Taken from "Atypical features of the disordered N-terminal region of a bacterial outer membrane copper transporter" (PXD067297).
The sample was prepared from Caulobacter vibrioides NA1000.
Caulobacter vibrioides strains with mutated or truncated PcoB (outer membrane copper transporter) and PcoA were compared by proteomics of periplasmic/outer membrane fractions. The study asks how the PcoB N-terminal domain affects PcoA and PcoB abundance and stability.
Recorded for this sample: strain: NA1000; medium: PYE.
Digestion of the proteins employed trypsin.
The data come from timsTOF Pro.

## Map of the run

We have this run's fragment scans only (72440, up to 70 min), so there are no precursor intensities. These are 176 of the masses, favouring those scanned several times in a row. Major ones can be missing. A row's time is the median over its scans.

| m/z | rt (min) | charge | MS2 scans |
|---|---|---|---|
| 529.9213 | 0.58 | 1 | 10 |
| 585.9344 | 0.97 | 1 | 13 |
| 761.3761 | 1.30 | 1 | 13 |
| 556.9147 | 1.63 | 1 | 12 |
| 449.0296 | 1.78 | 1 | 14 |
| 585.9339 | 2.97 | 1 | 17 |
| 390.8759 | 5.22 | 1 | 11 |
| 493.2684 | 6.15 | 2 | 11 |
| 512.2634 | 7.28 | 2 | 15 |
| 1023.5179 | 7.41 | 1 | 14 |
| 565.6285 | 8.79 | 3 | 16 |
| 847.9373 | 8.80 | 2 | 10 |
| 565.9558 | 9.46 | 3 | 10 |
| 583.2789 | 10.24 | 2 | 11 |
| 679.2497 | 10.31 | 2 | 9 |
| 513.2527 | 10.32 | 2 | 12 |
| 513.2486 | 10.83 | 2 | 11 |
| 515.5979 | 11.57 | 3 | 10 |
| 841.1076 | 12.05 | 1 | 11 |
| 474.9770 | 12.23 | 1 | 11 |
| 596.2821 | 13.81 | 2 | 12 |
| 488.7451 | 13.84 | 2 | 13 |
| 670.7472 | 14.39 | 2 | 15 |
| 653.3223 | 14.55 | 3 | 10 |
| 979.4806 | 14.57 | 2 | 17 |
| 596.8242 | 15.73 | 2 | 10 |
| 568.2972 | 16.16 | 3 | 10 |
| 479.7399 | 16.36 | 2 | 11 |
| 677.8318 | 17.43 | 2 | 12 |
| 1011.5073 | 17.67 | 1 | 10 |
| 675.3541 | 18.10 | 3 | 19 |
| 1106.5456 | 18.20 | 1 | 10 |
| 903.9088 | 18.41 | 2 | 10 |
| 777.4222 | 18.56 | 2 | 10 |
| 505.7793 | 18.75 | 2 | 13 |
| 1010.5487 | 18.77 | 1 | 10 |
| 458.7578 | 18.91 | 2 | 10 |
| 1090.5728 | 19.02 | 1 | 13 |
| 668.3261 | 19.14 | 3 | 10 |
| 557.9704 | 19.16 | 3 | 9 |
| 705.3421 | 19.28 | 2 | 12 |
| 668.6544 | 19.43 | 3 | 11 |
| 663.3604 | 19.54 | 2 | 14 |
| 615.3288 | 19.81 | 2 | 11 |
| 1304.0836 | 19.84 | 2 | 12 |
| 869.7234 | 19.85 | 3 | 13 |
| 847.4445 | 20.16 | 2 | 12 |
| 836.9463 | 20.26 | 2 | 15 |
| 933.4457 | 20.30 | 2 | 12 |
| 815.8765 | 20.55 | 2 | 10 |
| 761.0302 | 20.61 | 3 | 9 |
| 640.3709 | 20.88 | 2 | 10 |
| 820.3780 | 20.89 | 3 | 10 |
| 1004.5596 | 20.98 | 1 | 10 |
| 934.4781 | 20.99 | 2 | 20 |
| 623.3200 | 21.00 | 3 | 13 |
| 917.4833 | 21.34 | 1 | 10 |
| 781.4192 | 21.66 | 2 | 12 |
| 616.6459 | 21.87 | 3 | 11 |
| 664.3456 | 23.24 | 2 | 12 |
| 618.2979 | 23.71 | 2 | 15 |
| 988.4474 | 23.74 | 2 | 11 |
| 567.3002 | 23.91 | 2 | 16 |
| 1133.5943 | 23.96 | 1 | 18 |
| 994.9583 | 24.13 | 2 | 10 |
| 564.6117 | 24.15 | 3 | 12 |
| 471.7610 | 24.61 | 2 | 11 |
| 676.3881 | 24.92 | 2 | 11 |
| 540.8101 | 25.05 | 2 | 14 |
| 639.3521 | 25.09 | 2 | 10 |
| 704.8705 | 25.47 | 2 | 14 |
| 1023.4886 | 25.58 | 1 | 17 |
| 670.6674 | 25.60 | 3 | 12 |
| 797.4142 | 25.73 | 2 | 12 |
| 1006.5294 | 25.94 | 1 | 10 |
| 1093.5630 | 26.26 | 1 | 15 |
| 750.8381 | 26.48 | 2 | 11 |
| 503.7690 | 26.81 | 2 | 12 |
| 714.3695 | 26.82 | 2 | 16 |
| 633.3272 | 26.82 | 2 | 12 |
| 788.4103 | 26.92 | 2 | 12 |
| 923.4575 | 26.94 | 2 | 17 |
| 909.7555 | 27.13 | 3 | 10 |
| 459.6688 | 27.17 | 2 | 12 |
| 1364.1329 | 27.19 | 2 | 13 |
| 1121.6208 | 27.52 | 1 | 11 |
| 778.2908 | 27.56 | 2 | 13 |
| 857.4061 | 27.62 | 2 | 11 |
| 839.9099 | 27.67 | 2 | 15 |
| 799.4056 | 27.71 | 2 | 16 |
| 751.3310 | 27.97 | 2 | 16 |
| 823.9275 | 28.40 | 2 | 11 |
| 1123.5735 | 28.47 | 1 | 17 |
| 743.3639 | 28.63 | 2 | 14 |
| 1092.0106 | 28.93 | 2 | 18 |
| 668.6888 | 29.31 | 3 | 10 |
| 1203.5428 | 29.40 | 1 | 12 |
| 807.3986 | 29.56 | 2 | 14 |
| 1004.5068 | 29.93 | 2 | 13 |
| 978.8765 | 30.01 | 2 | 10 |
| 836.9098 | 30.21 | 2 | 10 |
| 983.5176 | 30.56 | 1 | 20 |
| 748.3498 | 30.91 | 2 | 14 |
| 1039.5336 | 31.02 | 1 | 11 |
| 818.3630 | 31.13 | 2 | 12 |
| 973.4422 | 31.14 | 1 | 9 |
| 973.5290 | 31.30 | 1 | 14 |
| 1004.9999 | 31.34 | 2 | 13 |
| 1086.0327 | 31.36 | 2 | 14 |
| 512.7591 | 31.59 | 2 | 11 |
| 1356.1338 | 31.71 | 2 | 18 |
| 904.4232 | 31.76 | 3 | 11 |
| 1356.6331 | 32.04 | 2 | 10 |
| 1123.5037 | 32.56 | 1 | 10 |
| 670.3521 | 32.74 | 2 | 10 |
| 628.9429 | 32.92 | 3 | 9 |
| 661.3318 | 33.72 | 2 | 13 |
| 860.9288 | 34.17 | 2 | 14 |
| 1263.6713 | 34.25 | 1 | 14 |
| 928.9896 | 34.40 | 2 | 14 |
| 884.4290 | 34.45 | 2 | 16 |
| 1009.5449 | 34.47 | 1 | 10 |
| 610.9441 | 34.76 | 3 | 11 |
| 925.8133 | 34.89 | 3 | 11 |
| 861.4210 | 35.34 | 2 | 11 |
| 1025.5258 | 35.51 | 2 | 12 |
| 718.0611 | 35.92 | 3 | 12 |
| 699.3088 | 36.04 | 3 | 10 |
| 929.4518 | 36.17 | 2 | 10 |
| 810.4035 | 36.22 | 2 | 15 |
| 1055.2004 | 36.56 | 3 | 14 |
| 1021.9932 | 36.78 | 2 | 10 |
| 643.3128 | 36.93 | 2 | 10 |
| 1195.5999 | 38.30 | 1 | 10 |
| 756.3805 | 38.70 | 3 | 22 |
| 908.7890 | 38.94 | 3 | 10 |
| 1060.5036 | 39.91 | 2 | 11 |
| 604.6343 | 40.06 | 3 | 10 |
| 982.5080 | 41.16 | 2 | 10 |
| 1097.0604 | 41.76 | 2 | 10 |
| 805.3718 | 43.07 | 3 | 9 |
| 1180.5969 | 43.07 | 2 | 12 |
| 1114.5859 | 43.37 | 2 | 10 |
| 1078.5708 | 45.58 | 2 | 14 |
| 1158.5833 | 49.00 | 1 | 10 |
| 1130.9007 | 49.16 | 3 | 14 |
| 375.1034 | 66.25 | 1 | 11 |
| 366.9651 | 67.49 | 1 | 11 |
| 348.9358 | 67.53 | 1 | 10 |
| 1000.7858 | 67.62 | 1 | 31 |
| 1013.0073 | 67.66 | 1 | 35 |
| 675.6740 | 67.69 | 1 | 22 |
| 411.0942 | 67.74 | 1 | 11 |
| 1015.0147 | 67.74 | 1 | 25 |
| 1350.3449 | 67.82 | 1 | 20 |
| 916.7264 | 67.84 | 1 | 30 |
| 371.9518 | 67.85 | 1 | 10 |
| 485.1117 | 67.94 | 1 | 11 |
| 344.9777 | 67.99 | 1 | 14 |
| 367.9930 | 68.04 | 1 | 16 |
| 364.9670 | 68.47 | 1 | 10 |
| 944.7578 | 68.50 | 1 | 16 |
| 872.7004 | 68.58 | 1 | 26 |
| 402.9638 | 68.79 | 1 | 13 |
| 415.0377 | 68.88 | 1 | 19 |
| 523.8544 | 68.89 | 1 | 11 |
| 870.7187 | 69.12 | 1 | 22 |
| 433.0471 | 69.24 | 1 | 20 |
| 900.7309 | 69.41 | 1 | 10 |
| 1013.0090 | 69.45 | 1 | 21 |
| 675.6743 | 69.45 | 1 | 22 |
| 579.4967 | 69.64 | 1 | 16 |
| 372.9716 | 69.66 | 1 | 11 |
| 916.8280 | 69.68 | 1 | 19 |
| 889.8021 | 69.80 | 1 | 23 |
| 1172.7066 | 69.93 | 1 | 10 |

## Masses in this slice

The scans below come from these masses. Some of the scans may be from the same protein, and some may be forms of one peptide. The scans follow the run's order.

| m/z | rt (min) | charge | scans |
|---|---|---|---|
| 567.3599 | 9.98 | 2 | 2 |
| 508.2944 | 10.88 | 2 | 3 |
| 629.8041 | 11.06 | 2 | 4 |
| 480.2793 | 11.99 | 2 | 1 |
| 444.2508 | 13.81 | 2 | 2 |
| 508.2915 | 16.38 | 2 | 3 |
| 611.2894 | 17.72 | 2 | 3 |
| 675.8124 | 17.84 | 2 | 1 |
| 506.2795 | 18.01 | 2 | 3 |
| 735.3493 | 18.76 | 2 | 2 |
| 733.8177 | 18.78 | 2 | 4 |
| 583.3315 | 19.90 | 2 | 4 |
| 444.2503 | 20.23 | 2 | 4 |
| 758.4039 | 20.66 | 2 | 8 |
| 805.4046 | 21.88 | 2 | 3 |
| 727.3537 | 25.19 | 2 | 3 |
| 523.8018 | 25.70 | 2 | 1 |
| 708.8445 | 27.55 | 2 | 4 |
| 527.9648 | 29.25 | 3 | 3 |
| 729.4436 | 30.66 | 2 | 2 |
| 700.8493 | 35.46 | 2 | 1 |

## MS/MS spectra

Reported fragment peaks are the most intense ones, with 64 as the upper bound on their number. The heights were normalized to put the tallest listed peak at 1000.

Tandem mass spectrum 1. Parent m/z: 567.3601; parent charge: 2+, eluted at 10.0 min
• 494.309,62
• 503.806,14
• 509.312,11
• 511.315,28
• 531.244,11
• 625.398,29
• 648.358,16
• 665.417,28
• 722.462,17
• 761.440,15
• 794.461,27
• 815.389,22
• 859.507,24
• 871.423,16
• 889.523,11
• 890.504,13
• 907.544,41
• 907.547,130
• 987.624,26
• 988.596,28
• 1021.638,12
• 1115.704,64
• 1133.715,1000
Interpreted peaks: 494.309 b8(2+); 509.312 y4; 625.398 b5; 665.417 y5; 722.462 b6; 794.461 y6; 859.507 b7; 889.523 y7-18; 890.504 y7-17; 907.547 y7; 987.624 b8; 1133.715 precursor
What it could be:
* IIIERPHKK (prob. 0.99)

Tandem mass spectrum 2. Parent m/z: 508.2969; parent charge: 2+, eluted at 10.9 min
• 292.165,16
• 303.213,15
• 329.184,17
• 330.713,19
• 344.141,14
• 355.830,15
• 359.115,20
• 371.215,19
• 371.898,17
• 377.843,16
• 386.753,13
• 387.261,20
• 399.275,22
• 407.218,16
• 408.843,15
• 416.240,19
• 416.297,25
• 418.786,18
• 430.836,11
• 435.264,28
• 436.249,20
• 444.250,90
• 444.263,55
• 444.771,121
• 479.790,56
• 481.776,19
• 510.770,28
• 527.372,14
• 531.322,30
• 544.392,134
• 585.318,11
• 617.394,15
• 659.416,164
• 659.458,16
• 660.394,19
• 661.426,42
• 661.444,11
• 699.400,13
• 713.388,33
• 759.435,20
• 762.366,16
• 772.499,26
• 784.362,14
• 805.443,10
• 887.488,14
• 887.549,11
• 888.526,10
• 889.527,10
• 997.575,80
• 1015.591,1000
Interpreted peaks: 303.213 y2; 344.141 int(DID); 386.753 y6(2+); 399.275 y3-17; 416.297 y3; 435.264 y7-18(2+); 444.263 y7(2+); 479.790 y8(2+); 527.372 y4-17; 544.392 y4; 659.416 y5; 713.388 b7; 772.499 y6; 1015.591 precursor
What it could be:
* GADIDKLRK (prob. 0.99)

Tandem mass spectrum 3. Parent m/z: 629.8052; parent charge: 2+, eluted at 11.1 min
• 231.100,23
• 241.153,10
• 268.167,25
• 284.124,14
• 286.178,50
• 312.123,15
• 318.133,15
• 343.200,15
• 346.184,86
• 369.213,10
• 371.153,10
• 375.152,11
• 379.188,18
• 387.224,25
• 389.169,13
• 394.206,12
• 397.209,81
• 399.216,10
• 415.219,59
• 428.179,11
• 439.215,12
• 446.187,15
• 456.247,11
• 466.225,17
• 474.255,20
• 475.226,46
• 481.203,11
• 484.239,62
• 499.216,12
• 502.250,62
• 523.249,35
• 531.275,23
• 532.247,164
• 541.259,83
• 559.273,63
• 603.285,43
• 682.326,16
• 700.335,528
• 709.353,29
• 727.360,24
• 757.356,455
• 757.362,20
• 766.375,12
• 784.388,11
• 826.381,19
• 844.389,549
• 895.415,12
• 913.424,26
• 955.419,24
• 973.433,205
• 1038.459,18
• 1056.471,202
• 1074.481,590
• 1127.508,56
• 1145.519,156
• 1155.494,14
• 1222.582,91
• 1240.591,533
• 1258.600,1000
Interpreted peaks: 231.100 int(TE); 268.167 b3-18; 286.178 b3; 346.184 y4; 371.153 int(ESGP); 375.152 int(TESG); 379.188 y9(2+); 387.224 a4; 389.169 int(ATES); 397.209 b4-18; 415.219 b4; 474.255 a5; 475.226 y5; 484.239 b5-18; 502.250 b5; 531.275 a6; 532.247 y6; 541.259 b6-18; 559.273 b6; 603.285 y7; 682.326 y8-18; 700.335 y8; 709.353 b8-18; 727.360 b8; 757.356 y9; 766.375 b9-18; 784.388 b9; 826.381 y10-18; 844.389 y10; 895.415 b10-18; 913.424 b10; 955.419 y11-18; 973.433 y11; 1056.471 y12-18; 1074.481 y12; 1127.508 y13-18; 1145.519 y13; 1258.600 precursor
What it could be:
* LATESGPAGEGGGR (prob. 0.99)

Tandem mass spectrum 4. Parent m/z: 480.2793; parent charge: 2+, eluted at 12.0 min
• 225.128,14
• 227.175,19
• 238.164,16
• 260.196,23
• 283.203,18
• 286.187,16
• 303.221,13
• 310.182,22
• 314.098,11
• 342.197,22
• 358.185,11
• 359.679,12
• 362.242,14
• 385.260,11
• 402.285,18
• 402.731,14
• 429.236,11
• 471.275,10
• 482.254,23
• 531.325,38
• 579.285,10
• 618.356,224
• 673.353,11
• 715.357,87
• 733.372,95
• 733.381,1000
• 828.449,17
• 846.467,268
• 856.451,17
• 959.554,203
Interpreted peaks: 227.175 b2; 286.187 y2-17; 342.197 b3; 358.185 y6-18(2+); 385.260 y3-17; 402.285 y3; 429.236 b4; 471.275 precursor-18(2+); 531.325 y4; 618.356 y5; 733.381 y6; 828.449 y7-18; 846.467 y7; 959.554 precursor
What it could be:
* LIDSEVKR (prob. 0.99)

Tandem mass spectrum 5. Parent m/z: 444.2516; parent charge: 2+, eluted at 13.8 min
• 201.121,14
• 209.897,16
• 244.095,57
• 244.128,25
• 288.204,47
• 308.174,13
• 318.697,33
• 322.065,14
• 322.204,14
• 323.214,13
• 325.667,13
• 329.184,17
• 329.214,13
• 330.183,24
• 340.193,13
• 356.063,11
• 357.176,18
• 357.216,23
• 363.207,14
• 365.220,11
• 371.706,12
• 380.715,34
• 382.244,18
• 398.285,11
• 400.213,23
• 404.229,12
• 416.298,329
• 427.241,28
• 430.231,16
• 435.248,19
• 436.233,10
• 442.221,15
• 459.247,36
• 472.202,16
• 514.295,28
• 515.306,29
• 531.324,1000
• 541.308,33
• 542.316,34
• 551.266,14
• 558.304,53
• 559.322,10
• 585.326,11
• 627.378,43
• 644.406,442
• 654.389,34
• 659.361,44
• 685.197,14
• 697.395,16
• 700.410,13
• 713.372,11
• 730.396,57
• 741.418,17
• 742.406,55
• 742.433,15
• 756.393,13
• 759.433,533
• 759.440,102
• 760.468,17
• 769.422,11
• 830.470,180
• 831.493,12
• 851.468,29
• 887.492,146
Relative to scan 2, the neutral mass is about 128.09 Da lighter. Shifted by that mass: that scan's y3 to 288.204 (y2 here), y4 to 416.298 (y3 here), y5 to 531.324 (y4 here), y6 to 644.406 (y5 here).
Interpreted peaks: 244.095 b3; 244.128 int(DK); 288.204 y2; 357.176 b4; 371.706 y6-17(2+); 398.285 y3-18; 416.298 y3; 435.248 precursor-18(2+); 472.202 b5; 514.295 y4-17; 531.324 y4; 627.378 y5-17; 644.406 y5; 741.418 y6-18; 742.406 y6-17; 759.433 y6; 830.470 y7; 887.492 precursor
What it could be:
* GADIDKLR (prob. 0.99)
Likely interfering peptide: ASATVFHR [z=2] - 430.231 b5; 459.247 y3; 659.361 y5; 730.396 y6

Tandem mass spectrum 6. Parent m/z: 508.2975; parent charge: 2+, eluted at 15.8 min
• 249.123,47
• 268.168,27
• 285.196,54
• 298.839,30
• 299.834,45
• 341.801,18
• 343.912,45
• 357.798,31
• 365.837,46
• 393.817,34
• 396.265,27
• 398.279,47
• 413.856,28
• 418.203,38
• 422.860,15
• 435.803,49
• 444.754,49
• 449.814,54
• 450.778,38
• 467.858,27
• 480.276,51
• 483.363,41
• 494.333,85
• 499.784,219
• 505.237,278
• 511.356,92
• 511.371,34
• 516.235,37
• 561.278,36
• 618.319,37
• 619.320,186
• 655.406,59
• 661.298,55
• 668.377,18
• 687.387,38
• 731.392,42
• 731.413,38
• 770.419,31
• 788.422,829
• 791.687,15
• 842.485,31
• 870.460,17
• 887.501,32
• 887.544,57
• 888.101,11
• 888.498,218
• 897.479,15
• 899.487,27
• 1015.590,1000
Interpreted peaks: 268.168 b3-17; 285.196 b3; 398.279 b4; 418.203 y4; 483.363 a5; 494.333 b5-17; 499.784 precursor-17(2+); 505.237 y5; 511.356 b5; 618.319 y6; 655.406 b7; 731.413 y7; 770.419 y8-18; 788.422 y8; 870.460 y9-17; 887.501 y9; 1015.590 precursor
What it could be:
* KVGLLSGGER (prob. 0.99)

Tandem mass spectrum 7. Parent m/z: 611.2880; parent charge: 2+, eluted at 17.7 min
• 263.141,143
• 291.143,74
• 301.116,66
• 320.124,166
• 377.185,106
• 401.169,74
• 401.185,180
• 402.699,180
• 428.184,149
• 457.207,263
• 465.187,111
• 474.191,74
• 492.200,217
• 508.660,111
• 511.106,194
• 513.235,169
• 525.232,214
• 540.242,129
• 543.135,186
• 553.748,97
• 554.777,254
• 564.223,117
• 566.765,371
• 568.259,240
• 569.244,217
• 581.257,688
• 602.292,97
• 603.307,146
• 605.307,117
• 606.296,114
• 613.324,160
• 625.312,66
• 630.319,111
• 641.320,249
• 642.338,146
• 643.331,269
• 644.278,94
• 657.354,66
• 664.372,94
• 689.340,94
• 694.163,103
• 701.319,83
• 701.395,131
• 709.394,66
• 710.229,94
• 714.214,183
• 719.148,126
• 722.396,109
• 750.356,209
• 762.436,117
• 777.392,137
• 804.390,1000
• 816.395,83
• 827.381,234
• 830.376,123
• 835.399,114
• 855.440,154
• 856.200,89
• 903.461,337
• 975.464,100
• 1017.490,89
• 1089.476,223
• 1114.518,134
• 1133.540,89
Interpreted peaks: 301.116 y3-18; 377.185 int(YVN); 401.169 y4-17; 402.699 b8(2+); 428.184 b5-17; 525.232 b6-17; 564.223 y5-17; 566.765 b11(2+); 581.257 y5; 602.292 precursor-18(2+); 641.320 b7; 777.392 y7; 804.390 b8; 816.395 y8-18; 903.461 b9; 1017.490 b10; 1114.518 b11-18
What it could be:
* GKDSGPVYVNDA (prob. 0.99)

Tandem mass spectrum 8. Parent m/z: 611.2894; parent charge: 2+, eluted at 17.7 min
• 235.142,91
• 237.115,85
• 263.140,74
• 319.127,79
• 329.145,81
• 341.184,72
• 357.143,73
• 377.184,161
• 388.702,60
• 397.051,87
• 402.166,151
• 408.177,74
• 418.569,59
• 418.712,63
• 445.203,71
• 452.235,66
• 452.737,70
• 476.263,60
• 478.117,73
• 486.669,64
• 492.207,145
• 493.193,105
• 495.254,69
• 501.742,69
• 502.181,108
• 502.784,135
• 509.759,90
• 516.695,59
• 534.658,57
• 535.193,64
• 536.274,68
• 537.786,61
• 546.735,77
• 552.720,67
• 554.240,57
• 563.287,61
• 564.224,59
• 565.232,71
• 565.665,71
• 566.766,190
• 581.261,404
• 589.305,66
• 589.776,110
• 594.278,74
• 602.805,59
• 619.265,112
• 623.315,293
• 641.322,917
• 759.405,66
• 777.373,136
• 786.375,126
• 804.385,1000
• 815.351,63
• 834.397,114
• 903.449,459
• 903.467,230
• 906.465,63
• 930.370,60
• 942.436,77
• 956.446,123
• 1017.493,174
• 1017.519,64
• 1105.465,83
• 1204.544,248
Same precursor as scan 7 and at about the same time. Recurring here: scan 7's b7, b8, b9, b10, b11(2+) and y5.
Interpreted peaks: 235.142 int(VY-28); 263.140 int(VY); 319.127 y3; 329.145 int(VND); 341.184 int(SGPV); 377.184 int(YVN); 445.203 b5; 452.235 b9(2+); 452.737 b9(2+) isotope; 492.207 int(YVND); 564.224 y5-17; 566.766 b11(2+); 581.261 y5; 623.315 b7-18; 641.322 b7; 777.373 y7; 786.375 b8-18; 804.385 b8; 834.397 y8; 903.449 b9; 1017.493 b10
What it could be:
* GKDSGPVYVNDA (prob. 0.99)

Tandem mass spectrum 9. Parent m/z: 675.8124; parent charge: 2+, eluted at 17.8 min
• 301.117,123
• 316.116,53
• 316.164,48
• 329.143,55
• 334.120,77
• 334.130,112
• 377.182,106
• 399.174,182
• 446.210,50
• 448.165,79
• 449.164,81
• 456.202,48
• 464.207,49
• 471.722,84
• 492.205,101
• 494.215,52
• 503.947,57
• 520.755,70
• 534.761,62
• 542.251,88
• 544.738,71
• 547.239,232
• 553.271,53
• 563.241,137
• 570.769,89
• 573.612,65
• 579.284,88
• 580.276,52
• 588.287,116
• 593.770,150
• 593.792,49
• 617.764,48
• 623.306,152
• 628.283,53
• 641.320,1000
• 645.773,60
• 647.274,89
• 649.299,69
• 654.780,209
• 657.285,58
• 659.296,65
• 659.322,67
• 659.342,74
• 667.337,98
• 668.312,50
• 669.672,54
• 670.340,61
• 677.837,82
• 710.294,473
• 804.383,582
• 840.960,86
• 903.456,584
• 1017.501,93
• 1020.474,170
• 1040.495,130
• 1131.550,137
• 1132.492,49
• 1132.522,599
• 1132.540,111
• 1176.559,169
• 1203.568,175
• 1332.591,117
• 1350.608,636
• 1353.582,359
Against scan 8, this peptide measures about 129.05 Da heavier. Recurring here: scan 8's b7, b8, b9 and b10. Shifted by that mass: that scan's y3 to 448.165 (y4 here), y5 to 710.294 (y6 here).
Interpreted peaks: 316.116 y3-18; 329.143 int(VND); 334.120 y3; 377.182 int(YVN); 448.165 y4; 492.205 int(YVND); 542.251 b6; 547.239 y5; 593.770 b12-17(2+); 623.306 b7-18; 641.320 b7; 710.294 y6; 804.383 b8; 903.456 b9; 1017.501 b10; 1132.522 b11; 1203.568 b12; 1350.608 precursor
What it could be:
* GKDSGPVYVNDAE (prob. 0.99)

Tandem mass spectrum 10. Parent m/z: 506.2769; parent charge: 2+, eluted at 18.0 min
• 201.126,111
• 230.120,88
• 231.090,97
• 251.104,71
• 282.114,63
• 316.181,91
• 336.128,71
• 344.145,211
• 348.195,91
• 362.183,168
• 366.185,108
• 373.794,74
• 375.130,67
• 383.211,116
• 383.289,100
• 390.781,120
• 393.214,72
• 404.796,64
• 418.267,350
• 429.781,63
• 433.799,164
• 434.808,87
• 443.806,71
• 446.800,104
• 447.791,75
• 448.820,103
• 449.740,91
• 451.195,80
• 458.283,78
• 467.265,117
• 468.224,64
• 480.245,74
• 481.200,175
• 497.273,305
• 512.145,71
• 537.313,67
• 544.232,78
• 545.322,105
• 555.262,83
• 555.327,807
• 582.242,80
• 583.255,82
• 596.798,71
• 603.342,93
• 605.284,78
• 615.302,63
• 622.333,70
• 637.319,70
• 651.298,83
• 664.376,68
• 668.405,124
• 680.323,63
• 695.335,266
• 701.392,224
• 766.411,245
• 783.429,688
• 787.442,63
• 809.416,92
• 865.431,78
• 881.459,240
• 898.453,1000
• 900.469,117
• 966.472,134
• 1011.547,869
Interpreted peaks: 201.126 a2; 344.145 b3; 383.211 y7-18(2+); 418.267 y4; 449.740 y8(2+); 497.273 precursor-18(2+); 537.313 y5-18; 555.327 y5; 668.405 y6; 695.335 b6; 766.411 y7-17; 783.429 y7; 865.431 b8; 898.453 y8; 1011.547 precursor
What it could be:
* IDDLHTLGK (prob. 0.99)

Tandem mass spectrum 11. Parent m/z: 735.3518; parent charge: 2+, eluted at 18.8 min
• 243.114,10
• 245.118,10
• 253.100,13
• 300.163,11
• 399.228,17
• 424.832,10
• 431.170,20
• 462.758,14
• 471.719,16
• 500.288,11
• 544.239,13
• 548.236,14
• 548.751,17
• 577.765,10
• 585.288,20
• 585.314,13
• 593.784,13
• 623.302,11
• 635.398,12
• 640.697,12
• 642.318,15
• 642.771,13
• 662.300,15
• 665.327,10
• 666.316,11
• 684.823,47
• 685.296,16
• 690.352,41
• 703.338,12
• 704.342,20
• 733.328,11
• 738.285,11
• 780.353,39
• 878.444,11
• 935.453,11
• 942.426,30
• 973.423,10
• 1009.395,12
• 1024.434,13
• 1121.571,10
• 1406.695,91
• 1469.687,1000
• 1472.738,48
Interpreted peaks: 245.118 y2-17; 399.228 b4; 471.719 y8(2+); 548.236 b10(2+); 642.318 y11(2+); 662.300 b12(2+); 665.327 b6; 690.352 y6; 780.353 b7; 942.426 y8; 1024.434 b9; 1469.687 precursor
What it could be:
* GEVLEHDPM[Oxidation]ALDK (prob. 0.90)

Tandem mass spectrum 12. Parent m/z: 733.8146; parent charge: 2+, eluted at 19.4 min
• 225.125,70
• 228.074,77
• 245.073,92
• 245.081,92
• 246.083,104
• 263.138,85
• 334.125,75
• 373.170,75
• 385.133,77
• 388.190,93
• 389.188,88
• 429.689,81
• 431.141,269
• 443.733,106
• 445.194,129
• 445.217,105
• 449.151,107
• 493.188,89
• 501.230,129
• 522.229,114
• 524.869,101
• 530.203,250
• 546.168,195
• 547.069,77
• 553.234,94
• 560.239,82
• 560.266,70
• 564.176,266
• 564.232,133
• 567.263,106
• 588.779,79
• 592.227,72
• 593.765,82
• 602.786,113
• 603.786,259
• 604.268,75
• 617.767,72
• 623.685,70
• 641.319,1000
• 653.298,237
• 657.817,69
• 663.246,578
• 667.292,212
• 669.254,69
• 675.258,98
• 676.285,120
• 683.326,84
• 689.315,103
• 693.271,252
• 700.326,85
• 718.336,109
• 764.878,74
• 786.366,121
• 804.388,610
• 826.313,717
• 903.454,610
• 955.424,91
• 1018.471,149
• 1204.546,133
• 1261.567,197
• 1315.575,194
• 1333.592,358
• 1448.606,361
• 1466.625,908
Relative to scan 9, this peptide measures about 116.00 Da heavier. The peaks in common include scan 9's b7, b8 and b9. Shifted by that mass: scan 9's y4 to 564.176 (y5 here), y5 to 663.246 (y6 here), y6 to 826.313 (y7 here).
Interpreted peaks: 245.073 y2-18; 263.138 int(VY); 334.125 y3; 431.141 y4-18; 449.151 y4; 501.230 b10-17(2+); 546.168 y5-18; 564.176 y5; 567.263 b11(2+); 593.765 b12-18(2+); 602.786 b12(2+); 641.319 b7; 663.246 y6; 667.292 b13(2+); 689.315 int(PVYVN[Deamidated]D); 786.366 b8-18; 804.388 b8; 826.313 y7; 903.454 b9; 1018.471 b10; 1204.546 b12; 1315.575 b13-18; 1333.592 b13; 1466.625 precursor
What it could be:
* GKDSGPVYVN[Deamidated]DAED (prob. 0.99)

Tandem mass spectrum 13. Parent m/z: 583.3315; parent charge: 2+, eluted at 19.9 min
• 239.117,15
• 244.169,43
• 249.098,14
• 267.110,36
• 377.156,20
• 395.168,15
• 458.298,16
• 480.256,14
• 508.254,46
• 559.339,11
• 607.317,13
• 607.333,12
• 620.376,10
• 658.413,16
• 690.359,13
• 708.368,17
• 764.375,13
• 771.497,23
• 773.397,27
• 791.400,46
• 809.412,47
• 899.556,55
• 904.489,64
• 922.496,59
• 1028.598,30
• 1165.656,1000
Interpreted peaks: 239.117 a2; 244.169 y2; 249.098 b2-18; 267.110 b2; 377.156 b3-18; 395.168 b3; 458.298 y4; 480.256 a4; 508.254 b4; 559.339 y5; 607.317 b5; 658.413 y6; 690.359 b6-18; 708.368 b6; 771.497 y7; 791.400 b7-18; 809.412 b7; 899.556 y8; 904.489 b8-18; 922.496 b8; 1028.598 y9; 1165.656 precursor
What it could be:
* HEQIVTTLPK (prob. 0.99)

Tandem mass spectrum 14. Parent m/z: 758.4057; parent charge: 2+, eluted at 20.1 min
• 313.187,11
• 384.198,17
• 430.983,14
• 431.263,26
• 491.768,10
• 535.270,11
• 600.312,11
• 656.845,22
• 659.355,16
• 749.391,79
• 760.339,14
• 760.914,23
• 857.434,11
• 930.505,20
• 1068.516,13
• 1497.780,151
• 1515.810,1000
Interpreted peaks: 313.187 b3; 431.263 y4; 656.845 b12(2+); 749.391 precursor-18(2+); 857.434 b8; 930.505 y8; 1068.516 b10-17; 1515.810 precursor
What it could be:
* QAISSVRDVEQVGK (prob. 0.90)

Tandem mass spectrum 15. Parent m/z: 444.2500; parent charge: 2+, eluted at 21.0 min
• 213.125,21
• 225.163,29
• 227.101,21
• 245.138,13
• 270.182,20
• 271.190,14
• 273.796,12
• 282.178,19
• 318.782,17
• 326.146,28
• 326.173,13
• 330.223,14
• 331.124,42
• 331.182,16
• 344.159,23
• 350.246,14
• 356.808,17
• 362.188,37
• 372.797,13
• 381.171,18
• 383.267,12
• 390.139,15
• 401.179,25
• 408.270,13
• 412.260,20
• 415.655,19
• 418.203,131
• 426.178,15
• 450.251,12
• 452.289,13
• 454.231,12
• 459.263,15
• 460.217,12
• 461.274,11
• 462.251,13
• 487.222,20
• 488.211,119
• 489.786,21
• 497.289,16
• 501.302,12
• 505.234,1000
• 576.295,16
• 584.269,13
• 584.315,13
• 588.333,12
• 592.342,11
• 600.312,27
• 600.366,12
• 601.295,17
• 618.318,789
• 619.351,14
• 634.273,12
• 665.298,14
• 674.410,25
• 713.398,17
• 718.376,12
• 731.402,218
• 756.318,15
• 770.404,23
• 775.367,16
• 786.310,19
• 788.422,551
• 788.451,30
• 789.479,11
Compared with scan 6, this peptide measures about 128.10 Da lighter. Recurring here: that scan's y4, y5, y6, y7 and y8. Shifted by that mass: scan 6's b4 to 270.182 (b3 here), b5 to 383.267 (b4 here).
Interpreted peaks: 270.182 b3; 331.124 int(SGGE); 344.159 y3-17; 383.267 b4; 401.179 y4-17; 418.203 y4; 452.289 b5-18; 487.222 y5-18; 488.211 y5-17; 505.234 y5; 600.312 y6-18; 601.295 y6-17; 618.318 y6; 713.398 y7-18; 731.402 y7; 788.422 y8
What it could be:
* VGLLSGGER (prob. 0.99)

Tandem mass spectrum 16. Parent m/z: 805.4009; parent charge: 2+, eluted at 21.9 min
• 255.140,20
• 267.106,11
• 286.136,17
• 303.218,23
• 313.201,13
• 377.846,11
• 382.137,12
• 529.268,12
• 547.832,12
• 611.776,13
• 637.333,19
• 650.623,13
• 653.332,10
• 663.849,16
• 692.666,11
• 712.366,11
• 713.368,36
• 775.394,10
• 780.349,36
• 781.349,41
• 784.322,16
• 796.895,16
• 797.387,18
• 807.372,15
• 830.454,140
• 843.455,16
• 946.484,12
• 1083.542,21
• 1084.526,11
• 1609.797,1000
Relative to scan 11, this peptide measures about 140.10 Da heavier. Shared peaks include scan 11's b7. Shifted by that mass, divided by the ion's charge: scan 11's y6 to 830.454 (y7 here), y11(2+) to 712.366 (y12(2+) here).
Interpreted peaks: 286.136 b3; 303.218 y2; 712.366 y12(2+); 780.349 b7; 796.895 precursor-17(2+); 830.454 y7; 1609.797 precursor
What it could be:
* GEVLEHDPMALDKR (prob. 0.90)

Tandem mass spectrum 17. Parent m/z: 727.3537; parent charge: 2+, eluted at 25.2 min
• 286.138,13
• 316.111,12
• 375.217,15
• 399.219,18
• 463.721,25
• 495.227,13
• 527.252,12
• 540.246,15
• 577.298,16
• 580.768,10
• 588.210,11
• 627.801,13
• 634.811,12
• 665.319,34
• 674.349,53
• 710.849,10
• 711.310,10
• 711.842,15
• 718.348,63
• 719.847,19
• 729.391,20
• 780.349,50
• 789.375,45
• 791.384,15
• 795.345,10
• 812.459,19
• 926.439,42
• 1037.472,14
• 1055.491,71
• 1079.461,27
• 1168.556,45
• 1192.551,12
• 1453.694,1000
Compared with scan 11, this peptide measures about 16.00 Da lighter. Shared peaks include scan 11's b4, b6 and b7. Moved by the same mass, divided by the ion's charge: that scan's b10(2+) to 540.246, y6 to 674.349, y8 to 926.439, y8(2+) to 463.721.
Interpreted peaks: 286.138 b3; 375.217 y3; 399.219 b4; 463.721 y8(2+); 540.246 b10(2+); 577.298 y5; 665.319 b6; 674.349 y6; 718.348 precursor-18(2+); 780.349 b7; 789.375 y7; 926.439 y8; 1037.472 y9-18; 1055.491 y9; 1079.461 b10; 1168.556 y10; 1192.551 b11; 1453.694 precursor
What it could be:
* GEVLEHDPMALDK (prob. 0.99)

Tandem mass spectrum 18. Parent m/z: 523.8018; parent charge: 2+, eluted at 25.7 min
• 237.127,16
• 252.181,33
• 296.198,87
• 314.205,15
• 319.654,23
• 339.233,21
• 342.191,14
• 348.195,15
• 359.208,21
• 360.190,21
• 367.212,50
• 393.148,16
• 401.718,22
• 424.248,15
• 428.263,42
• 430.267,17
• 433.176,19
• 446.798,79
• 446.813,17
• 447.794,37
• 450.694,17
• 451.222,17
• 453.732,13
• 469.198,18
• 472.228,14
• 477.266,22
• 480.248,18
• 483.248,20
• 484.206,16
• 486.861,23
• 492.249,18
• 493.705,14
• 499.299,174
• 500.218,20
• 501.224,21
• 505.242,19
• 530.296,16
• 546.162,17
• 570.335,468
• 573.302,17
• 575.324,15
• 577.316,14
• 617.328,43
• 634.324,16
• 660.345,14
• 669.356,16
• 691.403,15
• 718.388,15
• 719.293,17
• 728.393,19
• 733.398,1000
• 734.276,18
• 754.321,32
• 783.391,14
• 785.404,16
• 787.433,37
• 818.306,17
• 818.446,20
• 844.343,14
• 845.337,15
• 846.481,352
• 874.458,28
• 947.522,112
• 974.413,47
Interpreted peaks: 296.198 b3-18; 314.205 b3; 428.263 y4; 477.266 b4; 499.299 y5; 530.296 b5-18; 570.335 y6; 733.398 y7; 846.481 y8; 947.522 y9
What it could be:
* VTIYAARPGV (prob. 0.99)

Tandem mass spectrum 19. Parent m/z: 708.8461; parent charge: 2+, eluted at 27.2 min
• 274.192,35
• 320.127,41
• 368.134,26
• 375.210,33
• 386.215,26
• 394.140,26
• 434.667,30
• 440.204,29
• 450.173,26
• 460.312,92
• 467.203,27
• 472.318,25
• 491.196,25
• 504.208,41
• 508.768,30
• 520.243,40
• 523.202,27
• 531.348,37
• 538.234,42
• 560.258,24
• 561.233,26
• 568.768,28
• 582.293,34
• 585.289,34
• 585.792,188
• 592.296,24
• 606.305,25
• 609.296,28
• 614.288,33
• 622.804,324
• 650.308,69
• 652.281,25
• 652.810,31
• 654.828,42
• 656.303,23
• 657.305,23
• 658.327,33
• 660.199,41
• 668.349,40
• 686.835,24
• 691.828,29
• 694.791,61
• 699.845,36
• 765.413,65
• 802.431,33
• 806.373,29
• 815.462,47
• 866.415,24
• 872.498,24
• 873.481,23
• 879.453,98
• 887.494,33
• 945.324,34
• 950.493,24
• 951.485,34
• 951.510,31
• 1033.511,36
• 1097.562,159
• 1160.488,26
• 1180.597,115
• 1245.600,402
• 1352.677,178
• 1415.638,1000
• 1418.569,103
Interpreted peaks: 320.127 b3; 460.312 y4; 467.203 b4; 531.348 y5; 538.234 b5; 614.288 y11-17(2+); 622.804 y11(2+); 652.281 b6; 658.327 y12(2+); 699.845 precursor-18(2+); 765.413 y7; 815.462 y8-64; 879.453 y8; 950.493 y9; 1097.562 y10; 1180.597 y11-64
What it could be:
* TAM[Oxidation]FANM[Oxidation]SASLIK (prob. 0.99)

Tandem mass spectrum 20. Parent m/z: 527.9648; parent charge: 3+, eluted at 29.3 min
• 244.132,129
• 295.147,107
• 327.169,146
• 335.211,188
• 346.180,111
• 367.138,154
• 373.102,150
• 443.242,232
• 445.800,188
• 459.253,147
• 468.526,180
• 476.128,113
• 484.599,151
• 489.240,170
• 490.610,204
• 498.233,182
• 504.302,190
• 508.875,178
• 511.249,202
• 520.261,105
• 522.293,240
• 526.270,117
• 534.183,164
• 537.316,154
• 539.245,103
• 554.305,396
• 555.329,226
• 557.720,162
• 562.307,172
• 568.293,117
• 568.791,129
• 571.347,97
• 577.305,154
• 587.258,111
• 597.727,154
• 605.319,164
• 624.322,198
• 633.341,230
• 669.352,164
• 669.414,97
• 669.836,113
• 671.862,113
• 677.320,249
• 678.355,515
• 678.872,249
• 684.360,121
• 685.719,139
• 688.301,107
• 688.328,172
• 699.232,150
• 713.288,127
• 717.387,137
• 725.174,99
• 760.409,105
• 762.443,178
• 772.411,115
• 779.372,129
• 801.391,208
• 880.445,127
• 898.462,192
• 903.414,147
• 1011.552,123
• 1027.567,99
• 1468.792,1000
Interpreted peaks: 443.242 b4; 522.293 precursor-17(3+); 537.316 y5-18; 555.329 y5; 571.347 b5; 633.341 b11(2+); 669.352 y12-18(2+); 669.836 y12-17(2+); 678.355 y12(2+); 880.445 y8-18; 898.462 y8; 1011.552 y9; 1027.567 b9; 1468.792 y13
What it could be:
* ILTDKIDDLHTLGK (prob. 0.99)

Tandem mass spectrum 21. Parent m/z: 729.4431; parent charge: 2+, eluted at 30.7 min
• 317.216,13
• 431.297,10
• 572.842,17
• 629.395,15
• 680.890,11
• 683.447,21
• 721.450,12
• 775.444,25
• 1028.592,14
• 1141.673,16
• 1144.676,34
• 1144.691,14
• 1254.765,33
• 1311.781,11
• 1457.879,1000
Interpreted peaks: 317.216 y3; 572.842 y11(2+); 629.395 y12(2+); 683.447 y7; 775.444 b7; 1028.592 b10; 1141.673 b11; 1144.676 y11; 1254.765 b12; 1311.781 b13; 1457.879 precursor
What it could be:
* VTIYAARPGVIIGK (prob. 0.99)

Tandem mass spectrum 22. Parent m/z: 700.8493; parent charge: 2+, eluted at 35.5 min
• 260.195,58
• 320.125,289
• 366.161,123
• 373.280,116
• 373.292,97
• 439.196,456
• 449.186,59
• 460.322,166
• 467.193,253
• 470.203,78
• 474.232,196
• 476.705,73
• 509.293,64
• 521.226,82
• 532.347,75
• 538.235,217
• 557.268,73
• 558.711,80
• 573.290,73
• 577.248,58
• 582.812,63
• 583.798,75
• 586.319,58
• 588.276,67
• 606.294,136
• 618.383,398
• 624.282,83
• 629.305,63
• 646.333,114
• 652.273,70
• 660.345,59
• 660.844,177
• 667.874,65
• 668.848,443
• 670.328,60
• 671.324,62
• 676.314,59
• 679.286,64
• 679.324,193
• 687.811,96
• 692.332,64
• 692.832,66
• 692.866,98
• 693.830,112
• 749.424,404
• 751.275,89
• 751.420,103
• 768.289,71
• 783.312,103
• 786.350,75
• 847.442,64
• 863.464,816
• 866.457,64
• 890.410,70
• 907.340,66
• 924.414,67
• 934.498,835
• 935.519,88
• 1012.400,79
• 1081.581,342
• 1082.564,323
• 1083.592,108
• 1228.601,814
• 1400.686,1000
Against scan 19, this peptide measures about 15.99 Da lighter. Recurring here: scan 19's b3, b4, b5 and b6. Shifted by that mass: scan 19's y7 to 749.424, y8 to 863.464, y9 to 934.498, y10 to 1081.581.
Interpreted peaks: 260.195 y2; 320.125 b3; 373.280 y3; 439.196 a4; 449.186 b4-18; 467.193 b4; 474.232 b5-64; 538.235 b5; 588.276 b6-64; 606.294 y11-17(2+); 618.383 y6; 624.282 a6; 652.273 b6; 668.848 precursor-64(2+); 692.332 precursor-17(2+); 692.832 precursor-17(2+) isotope; 749.424 y7; 783.312 b7; 863.464 y8; 934.498 y9; 1081.581 y10; 1228.601 y11; 1400.686 precursor
What it could be:
* TAM[Oxidation]FANMSASLIK (prob. 0.99)

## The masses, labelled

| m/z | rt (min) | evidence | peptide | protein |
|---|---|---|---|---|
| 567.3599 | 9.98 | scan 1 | IIIERPHKK | rpsC |
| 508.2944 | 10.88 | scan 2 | GADIDKLRK | rpsC |
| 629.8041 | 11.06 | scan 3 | LATESGPAGEGGGR | rpsC |
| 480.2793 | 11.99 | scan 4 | LIDSEVKR | ftsH |
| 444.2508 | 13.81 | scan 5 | GADIDKLR | rpsC |
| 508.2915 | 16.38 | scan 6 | KVGLLSGGER | ettA |
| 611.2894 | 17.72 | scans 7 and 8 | GKDSGPVYVNDA | rplQ |
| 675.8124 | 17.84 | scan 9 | GKDSGPVYVNDAE | rplQ |
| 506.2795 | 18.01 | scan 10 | IDDLHTLGK | ftsH |
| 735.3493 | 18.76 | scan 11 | GEVLEHDPM[Oxidation]ALDK | rpsC |
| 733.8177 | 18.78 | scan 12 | GKDSGPVYVN[Deamidated]DAED | rplQ |
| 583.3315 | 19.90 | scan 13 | HEQIVTTLPK | rplQ |
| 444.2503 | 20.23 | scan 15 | VGLLSGGER | ettA |
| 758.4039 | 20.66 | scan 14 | QAISSVRDVEQVGK | rplQ |
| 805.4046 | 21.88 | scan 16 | GEVLEHDPMALDKR | rpsC |
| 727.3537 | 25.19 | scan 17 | GEVLEHDPMALDK | rpsC |
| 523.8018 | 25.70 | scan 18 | VTIYAARPGV | rpsC |
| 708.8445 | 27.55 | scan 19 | TAM[Oxidation]FANM[Oxidation]SASLIK | rplQ |
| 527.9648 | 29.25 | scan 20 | ILTDKIDDLHTLGK | ftsH |
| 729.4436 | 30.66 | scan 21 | VTIYAARPGVIIGK | rpsC |
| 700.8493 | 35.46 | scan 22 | TAM[Oxidation]FANMSASLIK | rplQ |

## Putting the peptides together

- Scans 1, 2, 3, 5, 11, 16, 17, 18 and 21: 8 peptides of Small ribosomal subunit protein uS3 (rpsC, B8H4E0). These scans cover residues 55-63, 66-79, 81-89 and 205-232 of its 250 residues.
- Scans 4, 10 and 20: 3 peptides of ATP-dependent zinc metalloprotease FtsH (ftsH, B8H444). These scans cover residues 543-550 and 562-575 of its 626 residues.
- Scans 6 and 15: 2 peptides of Energy-dependent translational throttle protein EttA (ettA, A0A0H3CA59). These scans cover residues 441-450 of its 555 residues.
- Scans 7, 8, 9, 12, 13, 14, 19 and 22: 6 peptides of Large ribosomal subunit protein bL17 (rplQ, B8H4G0). These scans cover residues 18-40, 65-78 and 124-137 of its 137 residues.